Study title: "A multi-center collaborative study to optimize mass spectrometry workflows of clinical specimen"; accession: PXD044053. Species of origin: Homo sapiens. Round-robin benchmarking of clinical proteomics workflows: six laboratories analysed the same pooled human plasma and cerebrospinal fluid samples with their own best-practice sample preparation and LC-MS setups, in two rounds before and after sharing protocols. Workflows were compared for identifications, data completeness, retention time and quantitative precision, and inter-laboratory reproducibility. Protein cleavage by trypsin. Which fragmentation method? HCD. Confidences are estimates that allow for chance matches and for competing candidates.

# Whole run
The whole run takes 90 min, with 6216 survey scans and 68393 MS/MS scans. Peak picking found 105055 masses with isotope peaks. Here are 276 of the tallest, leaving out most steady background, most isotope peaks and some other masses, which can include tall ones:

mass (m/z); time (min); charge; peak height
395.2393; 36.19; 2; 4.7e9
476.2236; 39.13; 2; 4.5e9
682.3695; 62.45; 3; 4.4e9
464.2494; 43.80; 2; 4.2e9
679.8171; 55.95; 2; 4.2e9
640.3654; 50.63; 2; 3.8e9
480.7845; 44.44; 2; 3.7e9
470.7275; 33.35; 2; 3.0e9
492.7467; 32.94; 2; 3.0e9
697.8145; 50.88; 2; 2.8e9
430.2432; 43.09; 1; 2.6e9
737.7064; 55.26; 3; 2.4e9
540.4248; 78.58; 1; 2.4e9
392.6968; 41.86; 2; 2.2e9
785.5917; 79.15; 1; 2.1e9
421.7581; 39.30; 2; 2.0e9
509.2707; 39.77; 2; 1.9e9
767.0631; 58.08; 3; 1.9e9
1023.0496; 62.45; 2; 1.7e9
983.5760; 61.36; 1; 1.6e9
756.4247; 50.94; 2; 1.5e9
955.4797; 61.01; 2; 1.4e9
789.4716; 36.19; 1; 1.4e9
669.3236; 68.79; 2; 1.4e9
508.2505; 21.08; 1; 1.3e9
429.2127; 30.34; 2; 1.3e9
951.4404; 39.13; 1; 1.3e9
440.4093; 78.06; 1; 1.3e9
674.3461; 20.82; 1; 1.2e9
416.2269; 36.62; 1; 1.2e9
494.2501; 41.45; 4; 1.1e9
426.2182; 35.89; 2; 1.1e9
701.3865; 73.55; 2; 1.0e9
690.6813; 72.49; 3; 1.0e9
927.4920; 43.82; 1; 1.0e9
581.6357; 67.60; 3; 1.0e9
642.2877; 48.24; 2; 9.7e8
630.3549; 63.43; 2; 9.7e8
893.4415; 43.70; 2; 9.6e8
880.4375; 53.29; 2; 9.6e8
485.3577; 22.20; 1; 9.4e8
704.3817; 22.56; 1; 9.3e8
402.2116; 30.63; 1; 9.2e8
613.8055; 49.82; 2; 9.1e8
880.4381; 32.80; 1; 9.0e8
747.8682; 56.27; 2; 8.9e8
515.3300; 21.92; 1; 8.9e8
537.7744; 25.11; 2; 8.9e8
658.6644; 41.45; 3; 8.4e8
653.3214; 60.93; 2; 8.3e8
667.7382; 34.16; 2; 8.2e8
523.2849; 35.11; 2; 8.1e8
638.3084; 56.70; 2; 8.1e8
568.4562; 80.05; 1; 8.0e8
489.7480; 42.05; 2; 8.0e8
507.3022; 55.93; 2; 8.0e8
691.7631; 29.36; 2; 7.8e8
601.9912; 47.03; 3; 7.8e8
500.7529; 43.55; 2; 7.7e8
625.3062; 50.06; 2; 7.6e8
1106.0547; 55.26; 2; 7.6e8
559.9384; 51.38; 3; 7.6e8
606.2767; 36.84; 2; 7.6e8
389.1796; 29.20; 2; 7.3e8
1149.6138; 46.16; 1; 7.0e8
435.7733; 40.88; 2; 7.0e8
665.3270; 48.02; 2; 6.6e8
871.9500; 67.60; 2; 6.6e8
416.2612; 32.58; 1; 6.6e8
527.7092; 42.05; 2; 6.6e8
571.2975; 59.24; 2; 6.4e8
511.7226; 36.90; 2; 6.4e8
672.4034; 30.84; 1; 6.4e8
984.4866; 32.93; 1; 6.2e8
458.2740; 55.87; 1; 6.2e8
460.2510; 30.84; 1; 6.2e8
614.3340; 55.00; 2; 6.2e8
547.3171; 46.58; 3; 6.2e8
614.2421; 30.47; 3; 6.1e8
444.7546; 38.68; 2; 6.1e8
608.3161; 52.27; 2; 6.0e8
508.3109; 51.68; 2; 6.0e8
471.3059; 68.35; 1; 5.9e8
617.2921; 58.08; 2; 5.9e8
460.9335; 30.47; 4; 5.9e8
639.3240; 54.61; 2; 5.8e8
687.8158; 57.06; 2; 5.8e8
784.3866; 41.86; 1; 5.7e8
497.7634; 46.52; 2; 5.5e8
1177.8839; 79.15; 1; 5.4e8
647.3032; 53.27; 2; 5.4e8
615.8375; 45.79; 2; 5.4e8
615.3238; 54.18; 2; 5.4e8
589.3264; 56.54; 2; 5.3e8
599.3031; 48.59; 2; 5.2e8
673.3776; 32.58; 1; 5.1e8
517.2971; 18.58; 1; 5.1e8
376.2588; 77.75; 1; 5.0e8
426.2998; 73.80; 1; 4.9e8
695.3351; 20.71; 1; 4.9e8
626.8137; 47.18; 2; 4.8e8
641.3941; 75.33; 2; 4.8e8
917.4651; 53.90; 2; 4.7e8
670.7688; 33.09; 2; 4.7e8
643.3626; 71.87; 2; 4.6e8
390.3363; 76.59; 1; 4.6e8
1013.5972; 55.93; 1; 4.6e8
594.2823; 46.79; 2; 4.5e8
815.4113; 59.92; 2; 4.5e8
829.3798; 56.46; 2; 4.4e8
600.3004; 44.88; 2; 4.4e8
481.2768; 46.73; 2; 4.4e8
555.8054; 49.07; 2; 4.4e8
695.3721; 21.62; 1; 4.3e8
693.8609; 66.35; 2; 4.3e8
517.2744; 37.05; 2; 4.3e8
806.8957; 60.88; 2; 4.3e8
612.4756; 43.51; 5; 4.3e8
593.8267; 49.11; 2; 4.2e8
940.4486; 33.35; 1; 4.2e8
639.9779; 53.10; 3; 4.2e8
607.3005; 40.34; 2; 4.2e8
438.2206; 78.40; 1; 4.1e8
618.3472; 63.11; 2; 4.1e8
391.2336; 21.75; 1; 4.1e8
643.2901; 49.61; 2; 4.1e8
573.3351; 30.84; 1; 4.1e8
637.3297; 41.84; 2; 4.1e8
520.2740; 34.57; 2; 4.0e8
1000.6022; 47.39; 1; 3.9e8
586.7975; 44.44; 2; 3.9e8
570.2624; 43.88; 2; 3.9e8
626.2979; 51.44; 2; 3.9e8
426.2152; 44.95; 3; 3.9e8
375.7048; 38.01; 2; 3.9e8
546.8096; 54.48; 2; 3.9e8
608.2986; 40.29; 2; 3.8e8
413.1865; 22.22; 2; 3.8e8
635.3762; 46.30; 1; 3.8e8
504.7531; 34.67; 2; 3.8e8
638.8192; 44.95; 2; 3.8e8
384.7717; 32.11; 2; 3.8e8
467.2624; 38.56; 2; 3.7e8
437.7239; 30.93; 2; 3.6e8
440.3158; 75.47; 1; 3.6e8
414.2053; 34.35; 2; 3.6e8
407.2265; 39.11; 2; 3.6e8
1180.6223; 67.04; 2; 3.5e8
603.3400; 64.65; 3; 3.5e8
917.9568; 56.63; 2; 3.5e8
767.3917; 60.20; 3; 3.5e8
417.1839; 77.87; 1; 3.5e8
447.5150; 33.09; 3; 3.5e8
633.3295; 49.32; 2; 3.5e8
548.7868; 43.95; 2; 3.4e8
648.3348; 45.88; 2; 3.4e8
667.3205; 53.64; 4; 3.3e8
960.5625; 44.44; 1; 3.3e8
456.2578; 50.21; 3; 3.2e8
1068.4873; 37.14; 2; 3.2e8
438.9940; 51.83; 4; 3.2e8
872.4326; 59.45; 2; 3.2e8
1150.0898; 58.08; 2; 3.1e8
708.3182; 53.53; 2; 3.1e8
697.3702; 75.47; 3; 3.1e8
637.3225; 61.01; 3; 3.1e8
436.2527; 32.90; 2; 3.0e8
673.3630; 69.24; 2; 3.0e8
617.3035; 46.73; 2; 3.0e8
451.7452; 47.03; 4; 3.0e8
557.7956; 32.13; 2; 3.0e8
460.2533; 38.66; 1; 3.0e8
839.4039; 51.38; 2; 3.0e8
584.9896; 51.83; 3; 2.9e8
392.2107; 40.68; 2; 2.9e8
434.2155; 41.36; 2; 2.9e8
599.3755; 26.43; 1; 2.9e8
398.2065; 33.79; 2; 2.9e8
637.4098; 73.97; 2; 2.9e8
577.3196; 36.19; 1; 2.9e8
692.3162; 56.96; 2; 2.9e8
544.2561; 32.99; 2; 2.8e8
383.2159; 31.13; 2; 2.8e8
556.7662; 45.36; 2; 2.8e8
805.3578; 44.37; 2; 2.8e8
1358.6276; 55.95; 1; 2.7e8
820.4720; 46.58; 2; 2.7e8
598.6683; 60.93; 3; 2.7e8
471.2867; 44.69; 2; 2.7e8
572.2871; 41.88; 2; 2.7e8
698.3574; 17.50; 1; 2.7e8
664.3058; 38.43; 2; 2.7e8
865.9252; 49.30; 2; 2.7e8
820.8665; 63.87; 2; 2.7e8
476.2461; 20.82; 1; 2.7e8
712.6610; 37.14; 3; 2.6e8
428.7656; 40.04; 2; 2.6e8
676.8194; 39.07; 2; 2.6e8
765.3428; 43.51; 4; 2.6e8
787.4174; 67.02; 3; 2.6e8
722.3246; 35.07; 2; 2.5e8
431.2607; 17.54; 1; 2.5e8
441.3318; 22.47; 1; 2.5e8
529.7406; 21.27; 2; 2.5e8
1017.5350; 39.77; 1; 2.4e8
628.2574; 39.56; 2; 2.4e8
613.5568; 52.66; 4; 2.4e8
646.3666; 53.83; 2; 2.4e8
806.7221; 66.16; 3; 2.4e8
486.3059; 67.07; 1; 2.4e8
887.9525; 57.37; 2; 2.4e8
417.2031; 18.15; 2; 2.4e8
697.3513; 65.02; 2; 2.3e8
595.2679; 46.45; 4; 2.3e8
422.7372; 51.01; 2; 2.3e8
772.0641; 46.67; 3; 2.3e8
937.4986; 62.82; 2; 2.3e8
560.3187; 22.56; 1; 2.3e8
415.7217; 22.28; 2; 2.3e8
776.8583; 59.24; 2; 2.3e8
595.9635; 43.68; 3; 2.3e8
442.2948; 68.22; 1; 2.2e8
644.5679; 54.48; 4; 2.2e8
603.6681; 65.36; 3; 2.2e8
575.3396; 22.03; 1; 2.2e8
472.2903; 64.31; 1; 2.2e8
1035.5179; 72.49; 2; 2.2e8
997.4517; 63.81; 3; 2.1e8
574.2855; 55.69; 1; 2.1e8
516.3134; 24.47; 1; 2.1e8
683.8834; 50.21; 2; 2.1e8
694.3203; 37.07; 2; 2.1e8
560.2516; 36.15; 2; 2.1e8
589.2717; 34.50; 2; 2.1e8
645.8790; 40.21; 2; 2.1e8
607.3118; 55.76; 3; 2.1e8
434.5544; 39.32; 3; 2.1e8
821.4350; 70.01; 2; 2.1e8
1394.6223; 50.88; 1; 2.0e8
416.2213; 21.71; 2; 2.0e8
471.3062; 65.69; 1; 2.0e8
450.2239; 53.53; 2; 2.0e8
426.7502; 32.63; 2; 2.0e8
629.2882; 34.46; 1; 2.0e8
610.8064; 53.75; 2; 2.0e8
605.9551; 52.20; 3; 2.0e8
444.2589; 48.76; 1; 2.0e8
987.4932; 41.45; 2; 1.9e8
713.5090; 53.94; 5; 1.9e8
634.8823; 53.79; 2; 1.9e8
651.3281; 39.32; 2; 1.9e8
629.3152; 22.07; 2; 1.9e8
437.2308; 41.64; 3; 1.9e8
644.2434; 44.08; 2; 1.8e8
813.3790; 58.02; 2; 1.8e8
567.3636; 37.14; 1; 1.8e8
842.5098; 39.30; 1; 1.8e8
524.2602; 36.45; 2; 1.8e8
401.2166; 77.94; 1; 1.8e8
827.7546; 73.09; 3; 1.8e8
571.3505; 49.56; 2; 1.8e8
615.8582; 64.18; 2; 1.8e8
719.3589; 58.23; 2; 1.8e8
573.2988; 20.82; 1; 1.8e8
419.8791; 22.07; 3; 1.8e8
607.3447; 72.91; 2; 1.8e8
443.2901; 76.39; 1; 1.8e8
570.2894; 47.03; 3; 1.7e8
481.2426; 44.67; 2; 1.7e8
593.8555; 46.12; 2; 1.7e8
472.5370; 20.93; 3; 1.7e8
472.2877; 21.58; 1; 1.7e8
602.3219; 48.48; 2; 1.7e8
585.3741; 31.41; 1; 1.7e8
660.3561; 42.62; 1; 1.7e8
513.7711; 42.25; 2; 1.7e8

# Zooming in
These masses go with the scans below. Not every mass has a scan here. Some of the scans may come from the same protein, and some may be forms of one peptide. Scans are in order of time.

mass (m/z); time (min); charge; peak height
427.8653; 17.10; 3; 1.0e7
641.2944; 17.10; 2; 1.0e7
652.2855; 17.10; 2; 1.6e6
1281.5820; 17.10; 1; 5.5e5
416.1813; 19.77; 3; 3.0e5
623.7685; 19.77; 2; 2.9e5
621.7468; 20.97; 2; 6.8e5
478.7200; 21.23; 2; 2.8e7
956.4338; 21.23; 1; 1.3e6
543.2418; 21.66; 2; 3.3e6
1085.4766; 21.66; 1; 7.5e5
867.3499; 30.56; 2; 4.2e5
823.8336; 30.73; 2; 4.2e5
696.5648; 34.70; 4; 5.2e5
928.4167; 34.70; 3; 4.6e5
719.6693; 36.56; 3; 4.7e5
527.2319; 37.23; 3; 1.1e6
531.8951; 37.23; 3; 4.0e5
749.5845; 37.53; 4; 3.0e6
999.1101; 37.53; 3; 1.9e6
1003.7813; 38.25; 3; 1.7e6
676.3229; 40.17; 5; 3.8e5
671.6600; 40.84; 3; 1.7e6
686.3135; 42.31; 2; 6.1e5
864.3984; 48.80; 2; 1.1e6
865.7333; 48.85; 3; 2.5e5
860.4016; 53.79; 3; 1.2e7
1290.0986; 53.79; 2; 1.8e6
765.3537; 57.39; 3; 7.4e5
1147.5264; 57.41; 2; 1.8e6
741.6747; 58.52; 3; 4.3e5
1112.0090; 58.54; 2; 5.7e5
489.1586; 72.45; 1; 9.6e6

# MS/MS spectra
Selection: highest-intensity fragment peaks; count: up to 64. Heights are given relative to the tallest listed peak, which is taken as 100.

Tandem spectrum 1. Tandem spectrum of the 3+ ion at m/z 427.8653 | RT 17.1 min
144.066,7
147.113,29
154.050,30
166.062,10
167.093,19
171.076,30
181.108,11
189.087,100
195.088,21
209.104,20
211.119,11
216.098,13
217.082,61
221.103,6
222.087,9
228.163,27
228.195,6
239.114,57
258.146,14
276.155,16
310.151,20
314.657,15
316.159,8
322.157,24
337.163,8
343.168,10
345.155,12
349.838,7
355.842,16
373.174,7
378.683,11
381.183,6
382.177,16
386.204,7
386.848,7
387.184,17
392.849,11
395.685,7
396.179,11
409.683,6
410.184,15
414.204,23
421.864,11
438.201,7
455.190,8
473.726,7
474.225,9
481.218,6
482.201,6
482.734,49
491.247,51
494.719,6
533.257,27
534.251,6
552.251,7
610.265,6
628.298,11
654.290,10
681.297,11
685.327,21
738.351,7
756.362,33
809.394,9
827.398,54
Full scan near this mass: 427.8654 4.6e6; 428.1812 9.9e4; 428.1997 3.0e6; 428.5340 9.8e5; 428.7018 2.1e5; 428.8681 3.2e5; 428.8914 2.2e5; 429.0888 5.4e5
Leading candidate: SETHAAGHSQEK
Certainty: 0.99
Protein: Secretogranin-1 (CHGB, P05060)
Matched peaks:
147.113,y1+
167.093,internal GH-CO
181.108,internal HA-CO
189.087,a2+
195.088,internal GH
209.104,internal HA
211.119,internal TH-CO
216.098,internal SQ
217.082,b2+
221.103,internal TH-H2O
239.114,internal TH
258.146,y2-H2O+
276.155,y2+
310.151,internal THA
314.657,y5++
322.157,y9+++
337.163,internal HAAG
343.168,y6++
355.842,y10+++
378.683,y7++
386.204,y3-H2O+
387.184,y3-NH3+
396.179,b8++
414.204,y8++
421.864,p-H2O+++
455.190,b4+
473.726,y9-H2O++
474.225,y4-NH3+
482.201,internal HSQE
482.734,y9++
491.247,y4+
494.719,b10-H2O++
533.257,y10++
628.298,y5+
654.290,b7+
685.327,y6+
738.351,y7-H2O+
756.362,y7+
809.394,y8-H2O+
827.398,y8+

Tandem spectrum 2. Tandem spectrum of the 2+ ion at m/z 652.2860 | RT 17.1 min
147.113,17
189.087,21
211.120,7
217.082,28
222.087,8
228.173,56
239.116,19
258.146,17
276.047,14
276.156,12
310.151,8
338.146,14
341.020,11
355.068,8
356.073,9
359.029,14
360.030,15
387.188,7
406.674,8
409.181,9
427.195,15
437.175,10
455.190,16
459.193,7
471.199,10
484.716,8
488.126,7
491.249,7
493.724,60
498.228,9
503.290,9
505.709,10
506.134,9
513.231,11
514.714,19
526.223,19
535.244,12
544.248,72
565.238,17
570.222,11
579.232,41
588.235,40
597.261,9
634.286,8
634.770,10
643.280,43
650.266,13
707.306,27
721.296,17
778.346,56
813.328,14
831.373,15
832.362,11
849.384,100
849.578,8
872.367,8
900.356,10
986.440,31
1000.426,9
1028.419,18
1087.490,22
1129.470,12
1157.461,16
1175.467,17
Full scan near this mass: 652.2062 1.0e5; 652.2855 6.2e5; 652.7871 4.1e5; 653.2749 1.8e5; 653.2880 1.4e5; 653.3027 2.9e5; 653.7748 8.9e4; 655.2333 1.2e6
Leading candidate: no peptide assigned

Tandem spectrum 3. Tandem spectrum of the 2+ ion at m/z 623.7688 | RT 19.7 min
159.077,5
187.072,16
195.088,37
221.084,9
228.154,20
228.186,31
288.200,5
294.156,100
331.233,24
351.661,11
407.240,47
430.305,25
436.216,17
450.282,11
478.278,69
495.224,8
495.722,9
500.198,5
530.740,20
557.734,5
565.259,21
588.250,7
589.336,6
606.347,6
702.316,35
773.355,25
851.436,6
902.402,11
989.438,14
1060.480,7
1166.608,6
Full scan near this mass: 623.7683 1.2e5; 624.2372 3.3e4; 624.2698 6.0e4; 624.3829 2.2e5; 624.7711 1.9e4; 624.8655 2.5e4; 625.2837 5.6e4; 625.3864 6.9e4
Leading candidate: ADASEAHESSSR
Certainty: 0.99
Protein: Secretogranin-1 (CHGB, P05060)
Matched peaks:
159.077,a2+
187.072,b2+
351.661,y6++
436.216,y4+
495.224,y9++
495.722,y9++ iso1
530.740,y10++
565.259,y5+
588.250,y11++
702.316,y6+
773.355,y7+
902.402,y8+
989.438,y9+
1060.480,y10+

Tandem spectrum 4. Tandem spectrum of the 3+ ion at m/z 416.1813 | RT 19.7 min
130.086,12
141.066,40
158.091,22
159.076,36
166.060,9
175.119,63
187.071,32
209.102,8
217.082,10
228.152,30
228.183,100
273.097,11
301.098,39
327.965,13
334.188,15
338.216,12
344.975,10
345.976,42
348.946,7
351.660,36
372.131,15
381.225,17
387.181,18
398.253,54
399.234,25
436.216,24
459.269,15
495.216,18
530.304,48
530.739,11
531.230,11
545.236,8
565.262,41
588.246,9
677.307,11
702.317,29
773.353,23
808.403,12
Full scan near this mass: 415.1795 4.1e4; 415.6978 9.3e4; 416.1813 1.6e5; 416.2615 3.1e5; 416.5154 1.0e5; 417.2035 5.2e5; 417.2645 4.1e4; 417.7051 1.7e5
The same neutral mass as scan 3, at another charge and at about the same time. Recurring here: scan 3's y4+, y5+, y6+, y6++, y7+, y9++, y10++ and y11++.
Leading candidate: ADASEAHESSSR
Certainty: 0.99
Protein: Secretogranin-1 (CHGB, P05060)
Matched peaks:
158.091,y1-NH3+
159.076,a2+
175.119,y1+
187.071,b2+
351.660,y6++
387.181,y7++
436.216,y4+
495.216,y9++
530.739,y10++
565.262,y5+
588.246,y11++
702.317,y6+
773.353,y7+

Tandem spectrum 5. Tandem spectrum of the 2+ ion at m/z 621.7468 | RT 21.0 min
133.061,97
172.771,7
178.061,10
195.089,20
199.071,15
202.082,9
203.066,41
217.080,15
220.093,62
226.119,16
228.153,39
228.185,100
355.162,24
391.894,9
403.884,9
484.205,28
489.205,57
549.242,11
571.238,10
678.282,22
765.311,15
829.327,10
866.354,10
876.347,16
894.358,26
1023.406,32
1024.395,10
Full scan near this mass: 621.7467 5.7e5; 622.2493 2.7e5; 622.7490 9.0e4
Leading candidate: GHPQEESEESN
Certainty: 0.99
Protein: Secretogranin-1 (CHGB, P05060)
Matched peaks:
133.061,y1+
195.089,b2+
199.071,internal ES-H2O
202.082,y2-H2O+
203.066,y2-NH3+
217.080,internal ES
220.093,y2+
226.119,internal PQ
355.162,internal PQE
484.205,internal PQEE
549.242,b5+
571.238,internal PQEES
678.282,b6+
765.311,b7+
876.347,b8-H2O+
894.358,b8+
1023.406,b9+

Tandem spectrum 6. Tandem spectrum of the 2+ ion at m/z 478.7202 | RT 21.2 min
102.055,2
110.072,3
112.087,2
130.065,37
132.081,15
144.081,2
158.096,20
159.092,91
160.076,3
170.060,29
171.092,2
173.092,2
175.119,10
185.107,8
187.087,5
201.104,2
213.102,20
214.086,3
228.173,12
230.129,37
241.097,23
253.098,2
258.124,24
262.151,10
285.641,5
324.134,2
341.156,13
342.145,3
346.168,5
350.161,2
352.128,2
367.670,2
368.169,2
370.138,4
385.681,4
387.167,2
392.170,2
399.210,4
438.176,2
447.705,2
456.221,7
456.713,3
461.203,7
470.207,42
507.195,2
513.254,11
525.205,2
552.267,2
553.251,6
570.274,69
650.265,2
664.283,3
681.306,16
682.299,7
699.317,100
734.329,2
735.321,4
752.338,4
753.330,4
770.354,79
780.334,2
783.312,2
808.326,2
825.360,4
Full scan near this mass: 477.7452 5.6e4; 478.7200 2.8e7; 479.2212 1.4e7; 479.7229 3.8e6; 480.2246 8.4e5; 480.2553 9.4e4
Leading candidate: WAEGGGHSR
Certainty: 0.99
Protein: Secretogranin-1 (CHGB, P05060)
Matched peaks:
102.055,imm(E)
110.072,imm(H)
112.087,imm(R-NH3)
159.092,imm(W)
175.119,y1+
230.129,a2+
258.124,b2+
262.151,y2+
285.641,y6++
341.156,y7-H2O++
350.161,y7++
385.681,y8++
387.167,b3+
399.210,y3+
470.207,p-NH3++
513.254,y5+
552.267,y6-H2O+
553.251,y6-NH3+
570.274,y6+
681.306,y7-H2O+
699.317,y7+
752.338,y8-H2O+
753.330,y8-NH3+
770.354,y8+

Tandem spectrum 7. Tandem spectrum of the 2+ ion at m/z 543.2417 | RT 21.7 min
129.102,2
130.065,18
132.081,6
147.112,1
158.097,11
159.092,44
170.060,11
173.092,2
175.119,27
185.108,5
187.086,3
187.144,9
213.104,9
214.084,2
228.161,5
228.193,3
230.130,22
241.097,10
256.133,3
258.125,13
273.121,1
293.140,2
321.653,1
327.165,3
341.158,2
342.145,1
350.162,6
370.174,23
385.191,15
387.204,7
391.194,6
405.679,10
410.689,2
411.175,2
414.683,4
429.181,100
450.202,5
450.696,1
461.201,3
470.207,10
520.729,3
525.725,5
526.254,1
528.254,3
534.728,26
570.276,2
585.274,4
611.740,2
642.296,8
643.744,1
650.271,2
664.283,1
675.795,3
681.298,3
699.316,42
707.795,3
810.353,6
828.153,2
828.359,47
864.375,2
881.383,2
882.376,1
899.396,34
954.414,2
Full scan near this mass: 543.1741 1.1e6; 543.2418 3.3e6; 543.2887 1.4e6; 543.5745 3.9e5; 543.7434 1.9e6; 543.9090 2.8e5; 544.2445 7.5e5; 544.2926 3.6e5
Relative to scan 6, the neutral mass is about 129.04 Da heavier. The peaks in common include scan 6's b2+. Shifted by that mass, divided by the ion's charge: that scan's y2+ to 391.194 (y3+ here), y3+ to 528.254 (y4+ here), y5+ to 642.296 (y6+ here), y6+ to 699.316 (y7+ here), y6++ to 350.162 (y7++ here).
Leading candidate: WAEGGGHSRE
Certainty: 0.99
Protein: Secretogranin-1 (CHGB, P05060)
Matched peaks:
159.092,imm(W)
230.130,a2+
258.125,b2+
293.140,y5++
321.653,y6++
341.158,y7-H2O++
350.162,y7++
391.194,y3+
405.679,y8-H2O++
414.683,y8++
450.202,y9++
461.201,b9-NH3++
528.254,y4+
534.728,p-NH3++
585.274,y5+
642.296,y6+
699.316,y7+
810.353,y8-H2O+
828.359,y8+
881.383,y9-H2O+
882.376,y9-NH3+
899.396,y9+

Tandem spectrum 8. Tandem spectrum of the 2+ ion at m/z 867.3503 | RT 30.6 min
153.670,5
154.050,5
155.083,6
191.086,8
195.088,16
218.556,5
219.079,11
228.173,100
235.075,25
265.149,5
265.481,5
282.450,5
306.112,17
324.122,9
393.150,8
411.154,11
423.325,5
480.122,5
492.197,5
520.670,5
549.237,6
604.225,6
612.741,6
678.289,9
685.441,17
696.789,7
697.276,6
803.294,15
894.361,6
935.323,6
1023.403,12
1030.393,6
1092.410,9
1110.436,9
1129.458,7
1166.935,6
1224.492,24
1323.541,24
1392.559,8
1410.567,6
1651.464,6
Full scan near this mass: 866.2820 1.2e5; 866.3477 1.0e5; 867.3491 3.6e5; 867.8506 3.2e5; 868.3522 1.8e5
Compared with scan 5, the neutral mass is about 491.21 Da heavier. Recurring here: scan 5's b2+, b5+, b6+, b8+ and b9+.
Leading candidate: GHPQEESEESNVSM[+15.9949]AS
Certainty: 0.99
Protein: Secretogranin-1 (CHGB, P05060)
Matched peaks:
191.086,internal M[+15.9949]A-CO
195.088,b2+
219.079,internal M[+15.9949]A
235.075,internal SM[+15.9949]
306.112,y3-H2O+
324.122,y3+
393.150,y4-H2O+
411.154,y4+
549.237,b5+
604.225,b11-NH3++
612.741,b11++
678.289,b6+
696.789,b13-H2O++
697.276,b13-NH3++
894.361,b8+
1023.403,b9+
1092.410,b10-H2O+
1110.436,b10+
1224.492,b11+
1323.541,b12+
1392.559,b13-H2O+
1410.567,b13+

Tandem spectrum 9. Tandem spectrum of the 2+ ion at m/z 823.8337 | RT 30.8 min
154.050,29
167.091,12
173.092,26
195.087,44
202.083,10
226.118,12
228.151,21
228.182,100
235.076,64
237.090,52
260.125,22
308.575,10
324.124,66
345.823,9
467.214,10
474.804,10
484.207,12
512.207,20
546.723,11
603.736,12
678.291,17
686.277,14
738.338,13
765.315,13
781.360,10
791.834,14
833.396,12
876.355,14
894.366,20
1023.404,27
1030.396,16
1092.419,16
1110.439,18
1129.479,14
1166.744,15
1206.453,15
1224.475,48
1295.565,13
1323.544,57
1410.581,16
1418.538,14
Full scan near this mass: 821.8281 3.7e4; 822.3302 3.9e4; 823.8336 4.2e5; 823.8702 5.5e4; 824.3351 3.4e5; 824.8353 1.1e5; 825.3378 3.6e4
Against scan 8, the neutral mass is about 87.03 Da lighter. Recurring here: that scan's b2+, b6+, b8+, b9+, b10+, b11+, b12+ and b13+. Shifted by that mass: that scan's y3+ to 237.090 (y2+ here), y4+ to 324.124 (y3+ here).
Leading candidate: GHPQEESEESNVSM[+15.9949]A
Certainty: 0.99
Protein: Secretogranin-1 (CHGB, P05060)
Matched peaks:
167.091,a2+
173.092,y2-CH4SO+
195.087,b2+
202.083,internal SN
226.118,internal PQ
235.076,internal SM[+15.9949]
237.090,y2+
260.125,y3-CH4SO+
324.124,y3+
484.207,internal PQEE
512.207,b9++
546.723,b10-H2O++
603.736,b11-H2O++
678.291,b6+
765.315,b7+
791.834,p-CH4SO++
876.355,b8-H2O+
894.366,b8+
1023.404,b9+
1092.419,b10-H2O+
1110.439,b10+
1206.453,b11-H2O+
1224.475,b11+
1323.544,b12+
1410.581,b13+

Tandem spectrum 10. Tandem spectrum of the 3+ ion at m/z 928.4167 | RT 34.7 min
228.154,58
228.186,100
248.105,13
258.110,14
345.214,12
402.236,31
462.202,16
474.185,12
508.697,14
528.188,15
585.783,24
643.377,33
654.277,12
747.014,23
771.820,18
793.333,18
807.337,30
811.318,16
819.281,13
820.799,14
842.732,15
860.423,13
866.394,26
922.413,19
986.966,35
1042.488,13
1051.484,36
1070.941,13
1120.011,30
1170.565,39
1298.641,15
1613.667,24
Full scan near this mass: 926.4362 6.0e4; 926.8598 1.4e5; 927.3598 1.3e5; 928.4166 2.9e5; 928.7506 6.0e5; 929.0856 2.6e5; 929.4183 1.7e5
Leading candidate: ADASEAHESSSRGEAGAPGEEDIQGPTK
Certainty: 0.90
Protein: Secretogranin-1 (CHGB, P05060)
Matched peaks:
258.110,b3+
345.214,y3+
402.236,y4+
474.185,b5+
585.783,y11++
643.377,y6+
771.820,b16++
807.337,b17++
811.318,b8+
866.394,y26+++
922.413,p-H2O+++
986.966,y20++
1042.488,y21-H2O++
1051.484,y21++
1070.941,b22++
1120.011,y22++
1170.565,y11+
1298.641,y13+
1613.667,b17+

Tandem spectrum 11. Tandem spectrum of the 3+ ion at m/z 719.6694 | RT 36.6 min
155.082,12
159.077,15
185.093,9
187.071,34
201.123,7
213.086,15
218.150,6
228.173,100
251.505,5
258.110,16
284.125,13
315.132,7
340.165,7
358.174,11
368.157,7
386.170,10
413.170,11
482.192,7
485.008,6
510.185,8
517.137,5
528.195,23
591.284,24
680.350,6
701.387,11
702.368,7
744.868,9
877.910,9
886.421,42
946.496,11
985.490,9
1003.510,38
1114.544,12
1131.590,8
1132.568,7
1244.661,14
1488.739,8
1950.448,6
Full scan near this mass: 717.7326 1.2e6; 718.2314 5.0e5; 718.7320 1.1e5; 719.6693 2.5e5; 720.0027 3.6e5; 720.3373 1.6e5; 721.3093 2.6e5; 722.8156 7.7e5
Leading candidate: GEAGAPGEEDIQGPTK[+57.0215]ADTEK
Certainty: 0.30
Protein: Secretogranin-1 (CHGB, P05060), if the peptide is right
Matched peaks:
155.082,internal PG
159.077,a2+
187.071,b2+
258.110,b3+
284.125,internal PGE
315.132,b4+
358.174,a5+
368.157,b5-H2O+
386.170,b5+
413.170,internal PGEE
528.195,internal PGEED
680.350,y12++
744.868,y13++
877.910,y16-NH3++
886.421,y16++
946.496,y8+
985.490,y9-H2O+
1003.510,y9+
1114.544,y10-NH3+
1131.590,y10+
1244.661,y11+
1488.739,y13+

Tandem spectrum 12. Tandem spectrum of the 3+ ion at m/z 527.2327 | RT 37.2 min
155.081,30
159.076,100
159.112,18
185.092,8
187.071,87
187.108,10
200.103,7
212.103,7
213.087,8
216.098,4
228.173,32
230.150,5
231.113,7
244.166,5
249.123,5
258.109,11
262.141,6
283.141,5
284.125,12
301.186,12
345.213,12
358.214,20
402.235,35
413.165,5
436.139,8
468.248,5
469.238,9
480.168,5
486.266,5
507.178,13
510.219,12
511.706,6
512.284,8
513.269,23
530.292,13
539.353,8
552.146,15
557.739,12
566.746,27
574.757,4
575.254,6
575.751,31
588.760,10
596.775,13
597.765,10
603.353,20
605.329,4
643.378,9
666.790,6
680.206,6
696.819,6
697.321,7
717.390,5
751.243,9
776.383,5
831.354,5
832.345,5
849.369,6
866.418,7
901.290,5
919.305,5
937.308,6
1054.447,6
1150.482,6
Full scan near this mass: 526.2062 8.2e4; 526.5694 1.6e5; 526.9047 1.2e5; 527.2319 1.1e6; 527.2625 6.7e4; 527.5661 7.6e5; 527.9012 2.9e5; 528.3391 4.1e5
Leading candidate: GEAGAPGEEDIQGPTK plus an aluminium ion in place of three protons (+23.958 Da), site not determined
Certainty: 0.40
Protein: Secretogranin-1 (CHGB, P05060), if the peptide is right
Matched peaks:
155.081,internal PG
159.076,a2+
187.071,b2+
200.103,internal AGA
230.150,y2-H2O+
258.109,b3+
283.141,internal QGP
345.213,y3+
402.235,y4+
512.284,y5-H2O+
513.269,y5-NH3+
530.292,y5+
588.760,y11-H2O++
597.765,y11++
643.378,y6+
919.305,b10-H2O+
937.308,b10+

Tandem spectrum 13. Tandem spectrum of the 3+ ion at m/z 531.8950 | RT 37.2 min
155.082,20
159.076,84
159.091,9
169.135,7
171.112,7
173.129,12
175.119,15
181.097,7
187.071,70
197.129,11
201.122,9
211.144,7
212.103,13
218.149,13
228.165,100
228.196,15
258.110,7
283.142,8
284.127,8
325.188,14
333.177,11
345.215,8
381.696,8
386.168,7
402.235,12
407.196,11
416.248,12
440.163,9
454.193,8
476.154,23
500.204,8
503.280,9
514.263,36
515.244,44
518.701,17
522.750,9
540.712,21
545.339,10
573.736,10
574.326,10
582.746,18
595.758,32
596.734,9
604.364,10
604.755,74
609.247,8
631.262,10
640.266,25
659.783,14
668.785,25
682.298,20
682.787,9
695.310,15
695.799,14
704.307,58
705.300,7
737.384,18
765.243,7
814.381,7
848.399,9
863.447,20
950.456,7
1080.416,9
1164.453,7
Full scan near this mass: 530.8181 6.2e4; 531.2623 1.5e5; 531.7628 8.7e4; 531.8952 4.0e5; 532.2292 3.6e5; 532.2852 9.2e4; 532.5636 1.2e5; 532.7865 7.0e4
Leading candidate: GEAGAPGEEDIQGPTK with a calcium ion in place of two protons (+37.947 Da); the site is not settled
Certainty: 0.40
Protein: Secretogranin-1 (CHGB, P05060), if the peptide is right
Matched peaks:
159.076,a2+
187.071,b2+
258.110,b3+
283.142,internal QGP
345.215,y3+
386.168,b5+
402.235,y4+
595.758,y11-H2O++
604.755,y11++
631.262,y12-H2O++
640.266,y12++
659.783,y13-H2O++
668.785,y13++
695.310,y14-H2O++
695.799,y14-NH3++
704.307,y14++

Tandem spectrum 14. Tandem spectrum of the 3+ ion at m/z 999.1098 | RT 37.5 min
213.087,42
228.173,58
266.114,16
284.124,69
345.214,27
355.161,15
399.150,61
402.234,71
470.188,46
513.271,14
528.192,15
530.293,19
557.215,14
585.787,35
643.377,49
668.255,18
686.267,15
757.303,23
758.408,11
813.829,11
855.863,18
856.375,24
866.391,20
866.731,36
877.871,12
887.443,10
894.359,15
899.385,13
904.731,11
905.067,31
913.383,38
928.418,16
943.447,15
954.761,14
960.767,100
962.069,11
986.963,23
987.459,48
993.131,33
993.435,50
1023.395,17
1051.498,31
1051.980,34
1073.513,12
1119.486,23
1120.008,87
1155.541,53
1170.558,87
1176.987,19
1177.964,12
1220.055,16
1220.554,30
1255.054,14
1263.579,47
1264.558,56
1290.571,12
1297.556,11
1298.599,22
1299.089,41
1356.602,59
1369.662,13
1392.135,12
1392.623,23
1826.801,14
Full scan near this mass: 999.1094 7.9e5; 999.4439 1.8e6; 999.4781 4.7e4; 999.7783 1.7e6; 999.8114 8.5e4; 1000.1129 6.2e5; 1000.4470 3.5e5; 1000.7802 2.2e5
Against scan 10, this peptide measures about 212.08 Da heavier. Recurring here: scan 10's y3+, y4+, y6+, y11+, y11++, y20++, y21++ and y22++. Shifted by that mass, divided by the ion's charge: that scan's b3+ to 470.188 (b5+ here), b5+ to 686.267 (b7+ here), b8+ to 1023.395 (b10+ here), b16++ to 877.871 (b18++ here), b17++ to 913.383 (b19++ here).
Leading candidate: DPADASEAHESSSRGEAGAPGEEDIQGPTK
Certainty: 0.99
Protein: Secretogranin-1 (CHGB, P05060)
Matched peaks:
213.087,b2+
266.114,b3-H2O+
284.124,b3+
345.214,y3+
355.161,internal PADA
399.150,b4+
402.234,y4+
470.188,b5+
513.271,y5-NH3+
528.192,internal PGEED
530.293,y5+
557.215,b6+
585.787,y11++
643.377,y6+
668.255,b7-H2O+
686.267,b7+
757.303,b8+
758.408,y7+
813.829,b16++
877.871,b18++
887.443,y8+
894.359,b9+
904.731,y27+++
905.067,y27+++ iso1
913.383,b19++
928.418,y28+++
943.447,y19++
960.767,y29+++
986.963,y20++
987.459,y20++ iso1
993.435,p-NH3+++
1023.395,b10+
1051.498,y21++
1073.513,y10+
1120.008,y22++
1155.541,y23++
1170.558,y11+
1176.987,b24++
1220.055,y24++
1220.554,y24++ iso1
1255.054,y25-NH3++
1263.579,y25++
1290.571,y26-NH3++
1297.556,b26++
1298.599,y13+
1299.089,y26++
1356.602,y27++
1369.662,y14+
1392.135,y28++

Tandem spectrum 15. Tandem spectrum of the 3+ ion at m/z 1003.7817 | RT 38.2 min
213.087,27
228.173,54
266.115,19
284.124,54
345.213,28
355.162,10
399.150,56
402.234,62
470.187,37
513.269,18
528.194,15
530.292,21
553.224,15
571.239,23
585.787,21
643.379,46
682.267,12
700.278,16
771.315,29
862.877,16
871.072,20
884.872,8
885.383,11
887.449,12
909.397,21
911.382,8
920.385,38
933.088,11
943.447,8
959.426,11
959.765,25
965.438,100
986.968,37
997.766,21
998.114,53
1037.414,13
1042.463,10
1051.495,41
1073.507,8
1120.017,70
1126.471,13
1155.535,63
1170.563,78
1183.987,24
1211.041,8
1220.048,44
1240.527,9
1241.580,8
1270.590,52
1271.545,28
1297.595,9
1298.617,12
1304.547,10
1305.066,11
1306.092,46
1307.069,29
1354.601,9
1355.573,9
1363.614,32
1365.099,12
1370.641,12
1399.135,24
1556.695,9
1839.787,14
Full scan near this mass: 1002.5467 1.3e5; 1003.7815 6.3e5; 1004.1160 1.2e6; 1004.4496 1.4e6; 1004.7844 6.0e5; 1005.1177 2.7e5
Leading candidate: no confident match

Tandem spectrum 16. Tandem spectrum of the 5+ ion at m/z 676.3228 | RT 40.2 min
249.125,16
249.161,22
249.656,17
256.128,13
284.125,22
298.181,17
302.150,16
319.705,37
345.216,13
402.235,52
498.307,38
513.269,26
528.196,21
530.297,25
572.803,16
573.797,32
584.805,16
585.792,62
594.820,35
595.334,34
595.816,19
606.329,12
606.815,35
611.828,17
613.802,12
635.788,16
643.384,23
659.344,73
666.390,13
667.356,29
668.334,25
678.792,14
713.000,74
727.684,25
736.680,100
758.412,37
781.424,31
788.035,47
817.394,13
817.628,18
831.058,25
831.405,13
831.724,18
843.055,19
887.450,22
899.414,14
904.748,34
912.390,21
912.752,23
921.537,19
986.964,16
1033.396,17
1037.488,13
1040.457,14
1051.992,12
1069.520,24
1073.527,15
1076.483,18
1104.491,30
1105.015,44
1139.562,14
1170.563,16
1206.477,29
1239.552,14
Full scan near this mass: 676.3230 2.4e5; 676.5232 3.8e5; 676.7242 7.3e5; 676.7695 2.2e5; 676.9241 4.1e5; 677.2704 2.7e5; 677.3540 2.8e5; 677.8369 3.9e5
Relative to scan 14, the neutral mass is about 382.27 Da heavier. Recurring here: that scan's y6+, y7+, y8+, y10+, y11+, y11++, y20++ and y27+++. Moved by the same mass: scan 14's b3+ to 666.390 (b6+ here), b4+ to 781.424 (b7+ here), b8+ to 1139.562 (b11+ here).
Leading candidate: LLRDPADASEAHESSSRGEAGAPGEEDIQGPTK
Certainty: 0.99
Protein: Secretogranin-1 (CHGB, P05060)
Matched peaks:
249.656,b4++
256.128,internal GPT
284.125,internal DPA
298.181,b5++
345.216,y3+
402.235,y4+
498.307,b4+
513.269,y5-NH3+
528.196,internal PGEED
530.297,y5+
585.792,y11++
643.384,y6+
666.390,b6+
713.000,b21+++
736.680,b22+++
758.412,y7+
781.424,b7+
788.035,b24+++
831.058,b25+++
887.450,y8+
904.748,y27+++
986.964,y20++
1073.527,y10+
1139.562,b11+
1170.563,y11+

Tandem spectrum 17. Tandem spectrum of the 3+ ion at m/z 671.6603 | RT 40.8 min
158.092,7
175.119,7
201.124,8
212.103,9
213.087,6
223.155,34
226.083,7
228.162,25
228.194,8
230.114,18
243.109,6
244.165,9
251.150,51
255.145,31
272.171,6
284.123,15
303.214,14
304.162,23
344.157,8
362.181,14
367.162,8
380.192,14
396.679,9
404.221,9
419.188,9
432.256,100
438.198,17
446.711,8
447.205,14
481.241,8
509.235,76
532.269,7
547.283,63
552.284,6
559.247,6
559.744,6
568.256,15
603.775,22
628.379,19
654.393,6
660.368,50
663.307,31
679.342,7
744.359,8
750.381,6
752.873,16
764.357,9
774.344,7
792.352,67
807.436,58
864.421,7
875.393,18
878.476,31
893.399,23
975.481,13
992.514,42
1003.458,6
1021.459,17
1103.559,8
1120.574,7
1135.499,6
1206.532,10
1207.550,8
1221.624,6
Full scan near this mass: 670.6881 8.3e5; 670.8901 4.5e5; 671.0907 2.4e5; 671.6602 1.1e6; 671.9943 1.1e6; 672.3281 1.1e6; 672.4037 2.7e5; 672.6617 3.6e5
Leading candidate: HLEEPGETQNAFLN[+0.9840]ERK
Certainty: 0.99
Protein: Secretogranin-1 (CHGB, P05060)
Matched peaks:
212.103,internal TQ-H2O
223.155,a2+
230.114,internal TQ
243.109,internal QN
251.150,b2+
284.123,internal EPG
303.214,y2+
344.157,internal TQN
362.181,b3-H2O+
380.192,b3+
396.679,b7++
404.221,y6++
432.256,y3+
438.198,b8-H2O++
447.205,b8++
481.241,a4+
509.235,b4+
547.283,y4+
559.247,b10-H2O++
559.744,b10-NH3++
568.256,b10++
603.775,b11++
660.368,y5+
663.307,b6+
744.359,y13-NH3++
752.873,y13++
764.357,a7+
774.344,b7-H2O+
792.352,b7+
807.436,y6+
875.393,b8-H2O+
878.476,y7+
893.399,b8+
975.481,y8-NH3+
992.514,y8+
1021.459,b9+
1120.574,y9+
1135.499,b10+
1206.532,b11+
1221.624,y10+

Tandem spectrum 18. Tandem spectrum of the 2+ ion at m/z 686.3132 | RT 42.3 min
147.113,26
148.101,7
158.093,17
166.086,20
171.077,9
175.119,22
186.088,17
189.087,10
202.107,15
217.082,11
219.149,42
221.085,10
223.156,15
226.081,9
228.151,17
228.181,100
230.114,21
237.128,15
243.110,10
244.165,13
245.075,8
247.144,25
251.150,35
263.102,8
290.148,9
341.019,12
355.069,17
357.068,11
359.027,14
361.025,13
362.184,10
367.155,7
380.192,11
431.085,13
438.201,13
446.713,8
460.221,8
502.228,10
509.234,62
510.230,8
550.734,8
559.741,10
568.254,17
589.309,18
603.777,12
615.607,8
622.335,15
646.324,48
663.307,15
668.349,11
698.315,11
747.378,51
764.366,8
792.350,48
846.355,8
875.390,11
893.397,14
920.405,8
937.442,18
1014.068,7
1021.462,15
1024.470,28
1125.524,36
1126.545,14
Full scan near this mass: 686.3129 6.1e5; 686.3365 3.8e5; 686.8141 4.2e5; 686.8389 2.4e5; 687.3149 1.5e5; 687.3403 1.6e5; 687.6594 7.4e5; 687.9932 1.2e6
Compared with scan 17, the neutral mass is about 641.35 Da lighter. Recurring here: that scan's b3+, b4+, b6+, b7+, b8+, b9+, b10++ and b11++. Shifted by that mass: that scan's y6+ to 166.086 (y1+ here).
Leading candidate: HLEEPGETQNAF
Certainty: 0.99
Protein: Secretogranin-1 (CHGB, P05060)
Matched peaks:
166.086,y1+
223.156,a2+
251.150,b2+
362.184,b3-H2O+
380.192,b3+
438.201,b8-H2O++
502.228,b9-H2O++
509.234,b4+
559.741,b10-NH3++
568.254,b10++
603.777,b11++
663.307,b6+
792.350,b7+
846.355,y8-NH3+
875.390,b8-H2O+
893.397,b8+
1021.462,b9+

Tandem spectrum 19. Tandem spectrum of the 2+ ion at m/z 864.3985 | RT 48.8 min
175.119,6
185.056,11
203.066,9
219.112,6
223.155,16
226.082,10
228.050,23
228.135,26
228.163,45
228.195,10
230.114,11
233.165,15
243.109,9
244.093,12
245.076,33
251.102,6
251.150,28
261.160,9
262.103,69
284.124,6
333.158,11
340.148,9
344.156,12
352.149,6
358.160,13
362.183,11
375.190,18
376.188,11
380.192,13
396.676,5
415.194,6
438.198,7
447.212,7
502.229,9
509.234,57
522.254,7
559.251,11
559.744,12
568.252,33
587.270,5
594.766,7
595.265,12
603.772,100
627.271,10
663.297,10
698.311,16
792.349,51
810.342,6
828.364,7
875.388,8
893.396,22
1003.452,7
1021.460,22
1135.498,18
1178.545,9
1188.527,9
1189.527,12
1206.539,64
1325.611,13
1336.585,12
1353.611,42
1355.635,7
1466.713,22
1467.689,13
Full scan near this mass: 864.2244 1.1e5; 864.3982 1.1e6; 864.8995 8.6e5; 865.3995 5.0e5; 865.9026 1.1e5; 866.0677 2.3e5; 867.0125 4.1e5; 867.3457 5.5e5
Relative to scan 18, this peptide measures about 356.17 Da heavier. The peaks in common include scan 18's b2+, b3+, b4+, b7+, b8+, b9+, b10++ and b11++. Moved by the same mass: that scan's y1+ to 522.254 (y4+ here).
Leading candidate: HLEEPGETQNAFLNE
Certainty: 0.99
Protein: Secretogranin-1 (CHGB, P05060)
Matched peaks:
219.112,internal AF
223.155,a2+
228.135,internal LN
230.114,internal TQ
233.165,internal FL-CO
243.109,internal QN
244.093,y2-H2O+
245.076,y2-NH3+
251.150,b2+
261.160,internal FL
262.103,y2+
284.124,internal EPG
333.158,internal NAF
344.156,internal TQN
358.160,y3-NH3+
362.183,b3-H2O+
375.190,y3+
380.192,b3+
396.676,b7++
415.194,internal TQNA
438.198,b8-H2O++
502.229,b9-H2O++
509.234,b4+
522.254,y4+
559.251,b10-H2O++
559.744,b10-NH3++
568.252,b10++
594.766,b11-H2O++
595.265,b11-NH3++
603.772,b11++
627.271,internal PGETQN
792.349,b7+
875.388,b8-H2O+
893.396,b8+
1003.452,b9-H2O+
1021.460,b9+
1135.498,b10+
1178.545,a11+
1188.527,b11-H2O+
1189.527,b11-H2O+ iso1
1206.539,b11+
1325.611,a12+
1336.585,b12-NH3+
1353.611,b12+

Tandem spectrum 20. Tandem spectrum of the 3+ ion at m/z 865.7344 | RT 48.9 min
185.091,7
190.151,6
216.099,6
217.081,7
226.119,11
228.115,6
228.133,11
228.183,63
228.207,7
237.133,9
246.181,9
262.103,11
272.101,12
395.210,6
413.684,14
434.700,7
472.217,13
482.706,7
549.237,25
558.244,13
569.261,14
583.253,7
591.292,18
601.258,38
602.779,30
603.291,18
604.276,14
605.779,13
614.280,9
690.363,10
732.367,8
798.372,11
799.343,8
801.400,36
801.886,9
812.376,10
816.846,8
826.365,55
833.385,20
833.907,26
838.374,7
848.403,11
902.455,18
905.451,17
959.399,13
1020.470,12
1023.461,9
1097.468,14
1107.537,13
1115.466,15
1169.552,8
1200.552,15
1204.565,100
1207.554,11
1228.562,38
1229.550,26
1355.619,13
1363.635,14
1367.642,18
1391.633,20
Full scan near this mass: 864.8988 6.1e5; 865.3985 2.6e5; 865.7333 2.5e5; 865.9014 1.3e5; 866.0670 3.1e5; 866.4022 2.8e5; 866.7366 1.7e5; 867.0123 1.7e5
Leading candidate: ERADEPQW[+15.9949]SLYPSDSQVSEEVK
Certainty: 0.75
Protein: Secretogranin-1 (CHGB, P05060), if the peptide is right
Matched peaks:
185.091,internal PS
216.099,internal SQ
217.081,internal SE
226.119,internal PQ
228.133,internal QV
246.181,y2+
413.684,b7++
472.217,b4+
549.237,b9-H2O++
558.244,b9++
583.253,b5-H2O+
591.292,y5+
601.258,b5+
602.779,y11++
605.779,b10-H2O++
614.280,internal PSDSQV
690.363,y6+
798.372,a7+
801.400,y7-NH3+
826.365,b7+
905.451,y8+
1020.470,y9+
1097.468,b9-H2O+
1107.537,y10+
1115.466,b9+
1204.565,y11+
1228.562,b10+
1367.642,y12+
1391.633,b11+

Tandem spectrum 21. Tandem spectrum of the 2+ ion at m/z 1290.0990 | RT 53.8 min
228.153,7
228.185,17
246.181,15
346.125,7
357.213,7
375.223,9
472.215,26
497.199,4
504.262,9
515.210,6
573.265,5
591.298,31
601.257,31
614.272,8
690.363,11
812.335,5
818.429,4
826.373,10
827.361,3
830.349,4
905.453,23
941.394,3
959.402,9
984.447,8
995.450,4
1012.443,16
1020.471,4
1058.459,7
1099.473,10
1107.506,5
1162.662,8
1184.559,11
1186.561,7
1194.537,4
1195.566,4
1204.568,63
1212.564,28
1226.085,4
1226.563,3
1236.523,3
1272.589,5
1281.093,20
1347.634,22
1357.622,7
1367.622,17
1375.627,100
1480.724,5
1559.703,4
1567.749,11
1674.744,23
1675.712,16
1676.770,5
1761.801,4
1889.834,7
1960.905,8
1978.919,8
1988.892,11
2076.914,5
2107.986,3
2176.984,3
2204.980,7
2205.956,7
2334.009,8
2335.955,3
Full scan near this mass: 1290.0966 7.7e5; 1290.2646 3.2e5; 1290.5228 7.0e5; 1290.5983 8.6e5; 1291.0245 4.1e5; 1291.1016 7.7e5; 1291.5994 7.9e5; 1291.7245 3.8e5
Leading candidate: ERADEPQWSLYPSDSQVSEEVK
Certainty: 0.99
Protein: Secretogranin-1 (CHGB, P05060)
Matched peaks:
246.181,y2+
346.125,internal SEE
357.213,y3-H2O+
375.223,y3+
472.215,b4+
504.262,y4+
515.210,internal PSDSQ
573.265,a5+
591.298,y5+
601.257,b5+
690.363,y6+
818.429,y7+
826.373,b7+
905.453,y8+
984.447,a8+
1012.443,b8+
1020.471,y9+
1099.473,b9+
1107.506,y10+
1186.561,y11-H2O+
1194.537,b10-H2O+
1204.568,y11+
1212.564,b10+
1281.093,p-H2O++
1347.634,a11+
1357.622,b11-H2O+
1367.622,y12+
1375.627,b11+
1480.724,y13+
1559.703,b13+
1567.749,y14+
1674.744,b14+
1761.801,b15+
1889.834,b16+
1960.905,y17-H2O+
1978.919,y17+
1988.892,b17+
2107.986,y18+
2176.984,a19+
2204.980,b19+
2205.956,y19-NH3+
2334.009,b20+

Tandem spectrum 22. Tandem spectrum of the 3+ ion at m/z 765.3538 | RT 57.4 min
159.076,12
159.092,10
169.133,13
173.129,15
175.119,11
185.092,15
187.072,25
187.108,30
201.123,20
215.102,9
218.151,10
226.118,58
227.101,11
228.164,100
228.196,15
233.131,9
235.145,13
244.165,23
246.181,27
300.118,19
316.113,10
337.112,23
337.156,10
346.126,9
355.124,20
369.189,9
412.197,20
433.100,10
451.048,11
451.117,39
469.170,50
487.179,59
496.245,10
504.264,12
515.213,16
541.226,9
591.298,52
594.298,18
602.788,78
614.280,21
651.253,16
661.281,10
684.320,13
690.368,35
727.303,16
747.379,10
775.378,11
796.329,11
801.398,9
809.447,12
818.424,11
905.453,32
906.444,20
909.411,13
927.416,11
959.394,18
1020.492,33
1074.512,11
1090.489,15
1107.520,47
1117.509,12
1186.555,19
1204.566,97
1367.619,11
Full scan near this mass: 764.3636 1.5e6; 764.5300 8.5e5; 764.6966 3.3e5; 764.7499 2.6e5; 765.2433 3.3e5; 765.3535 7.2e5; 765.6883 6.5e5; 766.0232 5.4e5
Against scan 21, the neutral mass is about 285.14 Da lighter. Shared peaks include scan 21's y5+, y6+, y7+, y8+, y9+, y10+, y11+ and y12+. Moved by the same mass: scan 21's b4+ to 187.072 (b2+ here), b5+ to 316.113 (b3+ here), b7+ to 541.226 (b5+ here), b8+ to 727.303 (b6+ here), b10+ to 927.416 (b8+ here).
Leading candidate: ADEPQWSLYPSDSQVSEEVK
Certainty: 0.99
Protein: Secretogranin-1 (CHGB, P05060)
Matched peaks:
159.076,a2+
159.092,imm(W)
173.129,internal SL-CO
185.092,internal PS
187.072,b2+
187.108,internal VS
201.123,internal SL
226.118,internal PQ
227.101,internal EP
246.181,y2+
300.118,internal PSD
316.113,b3+
346.126,internal SEE
412.197,internal PQW
504.264,y4+
515.213,internal PSDSQ
541.226,b5+
591.298,y5+
602.788,y11++
614.280,internal PSDSQV
684.320,y12++
690.368,y6+
727.303,b6+
775.378,y14-H2O++
796.329,b7-H2O+
801.398,y7-NH3+
818.424,y7+
905.453,y8+
909.411,b8-H2O+
927.416,b8+
1020.492,y9+
1090.489,b9+
1107.520,y10+
1186.555,y11-H2O+
1204.566,y11+
1367.619,y12+

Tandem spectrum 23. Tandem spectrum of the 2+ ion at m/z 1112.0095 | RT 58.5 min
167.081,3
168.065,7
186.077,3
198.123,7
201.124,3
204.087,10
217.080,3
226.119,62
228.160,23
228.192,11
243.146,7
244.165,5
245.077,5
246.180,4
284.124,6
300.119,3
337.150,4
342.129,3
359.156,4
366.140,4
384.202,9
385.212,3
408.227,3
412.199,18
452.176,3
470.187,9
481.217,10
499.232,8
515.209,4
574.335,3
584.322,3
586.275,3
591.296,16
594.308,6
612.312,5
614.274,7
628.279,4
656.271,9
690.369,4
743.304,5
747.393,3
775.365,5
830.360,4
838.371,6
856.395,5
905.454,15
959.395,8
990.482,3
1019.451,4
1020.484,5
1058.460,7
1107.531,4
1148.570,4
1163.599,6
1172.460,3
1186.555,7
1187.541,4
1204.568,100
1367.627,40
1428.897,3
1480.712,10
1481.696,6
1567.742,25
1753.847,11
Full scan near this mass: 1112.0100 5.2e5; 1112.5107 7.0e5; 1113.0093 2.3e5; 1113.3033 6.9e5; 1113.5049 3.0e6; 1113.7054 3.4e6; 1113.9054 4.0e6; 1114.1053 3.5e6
Against scan 22, the neutral mass is about 71.04 Da lighter. Recurring here: that scan's y2+, y5+, y6+, y8+, y9+, y10+, y11+ and y12+. Shifted by that mass: scan 22's b3+ to 245.077 (b2+ here), b5+ to 470.187 (b4+ here), b6+ to 656.271 (b5+ here), b8+ to 856.395 (b7+ here), b9+ to 1019.451 (b8+ here).
Leading candidate: DEPQWSLYPSDSQVSEEVK
Certainty: 0.99
Protein: Secretogranin-1 (CHGB, P05060)
Matched peaks:
198.123,internal PQ-CO
201.124,internal SL
217.080,a2+
226.119,internal PQ
245.077,b2+
246.180,y2+
300.119,internal PSD
342.129,b3+
412.199,internal PQW
452.176,b4-H2O+
470.187,b4+
499.232,internal PQWS
515.209,internal PSDSQ
591.296,y5+
612.312,internal PQWSL
614.274,internal PSDSQV
656.271,b5+
690.369,y6+
743.304,b6+
775.365,y14-H2O++
838.371,b7-H2O+
856.395,b7+
905.454,y8+
1019.451,b8+
1020.484,y9+
1107.531,y10+
1186.555,y11-H2O+
1187.541,y11-NH3+
1204.568,y11+
1367.627,y12+
1480.712,y13+
1567.742,y14+
1753.847,y15+

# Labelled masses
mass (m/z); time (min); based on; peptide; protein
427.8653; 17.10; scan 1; SETHAAGHSQEK; CHGB
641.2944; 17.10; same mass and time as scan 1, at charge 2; SETHAAGHSQEK; CHGB
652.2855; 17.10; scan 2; unassigned; -
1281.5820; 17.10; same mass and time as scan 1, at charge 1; SETHAAGHSQEK; CHGB
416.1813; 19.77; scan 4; ADASEAHESSSR; CHGB
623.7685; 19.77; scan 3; ADASEAHESSSR; CHGB
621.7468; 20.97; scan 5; GHPQEESEESN; CHGB
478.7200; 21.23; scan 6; WAEGGGHSR; CHGB
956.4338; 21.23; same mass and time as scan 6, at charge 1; WAEGGGHSR; CHGB
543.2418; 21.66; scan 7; WAEGGGHSRE; CHGB
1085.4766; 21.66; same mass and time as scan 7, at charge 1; WAEGGGHSRE; CHGB
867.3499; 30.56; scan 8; GHPQEESEESNVSM[+15.9949]AS; CHGB
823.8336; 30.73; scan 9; GHPQEESEESNVSM[+15.9949]A; CHGB
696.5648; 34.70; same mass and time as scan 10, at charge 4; ADASEAHESSSRGEAGAPGEEDIQGPTK; CHGB
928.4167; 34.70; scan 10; ADASEAHESSSRGEAGAPGEEDIQGPTK; CHGB
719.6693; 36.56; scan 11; GEAGAPGEEDIQGPTK[+57.0215]ADTEK (only a guess); CHGB, if the peptide is right
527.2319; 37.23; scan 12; GEAGAPGEEDIQGPTK and an aluminium ion in place of three protons (+23.958 Da), position not fixed by the fragments (only a guess); CHGB, if the peptide is right
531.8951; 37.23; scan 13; GEAGAPGEEDIQGPTK, carrying a calcium ion in place of two protons (+37.947 Da) at an undetermined site (only a guess); CHGB, if the peptide is right
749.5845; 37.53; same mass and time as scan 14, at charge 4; DPADASEAHESSSRGEAGAPGEEDIQGPTK; CHGB
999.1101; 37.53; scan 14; DPADASEAHESSSRGEAGAPGEEDIQGPTK; CHGB
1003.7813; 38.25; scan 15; unassigned; -
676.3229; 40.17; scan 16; LLRDPADASEAHESSSRGEAGAPGEEDIQGPTK; CHGB
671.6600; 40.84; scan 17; HLEEPGETQNAFLN[+0.9840]ERK; CHGB
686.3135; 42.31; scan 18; HLEEPGETQNAF; CHGB
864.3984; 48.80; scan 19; HLEEPGETQNAFLNE; CHGB
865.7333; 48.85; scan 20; ERADEPQW[+15.9949]SLYPSDSQVSEEVK (uncertain); CHGB, if the peptide is right
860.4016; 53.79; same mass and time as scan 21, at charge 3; ERADEPQWSLYPSDSQVSEEVK; CHGB
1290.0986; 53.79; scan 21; ERADEPQWSLYPSDSQVSEEVK; CHGB
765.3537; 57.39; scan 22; ADEPQWSLYPSDSQVSEEVK; CHGB
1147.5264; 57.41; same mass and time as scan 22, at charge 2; ADEPQWSLYPSDSQVSEEVK; CHGB
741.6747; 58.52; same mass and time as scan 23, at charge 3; DEPQWSLYPSDSQVSEEVK; CHGB
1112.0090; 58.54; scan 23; DEPQWSLYPSDSQVSEEVK; CHGB
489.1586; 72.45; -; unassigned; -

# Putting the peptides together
- Scans 1, 3, 4, 5, 6, 7, 8, 9, 10, 14, 16, 17, 18, 19, 21, 22 and 23: 16 peptides of Secretogranin-1 (CHGB, P05060). These scans cover residues 85-117, 123-153, 187-203, 217-228 and 305-320 of its 677 residues. Scans 11, 12, 13 and 20 may belong here too.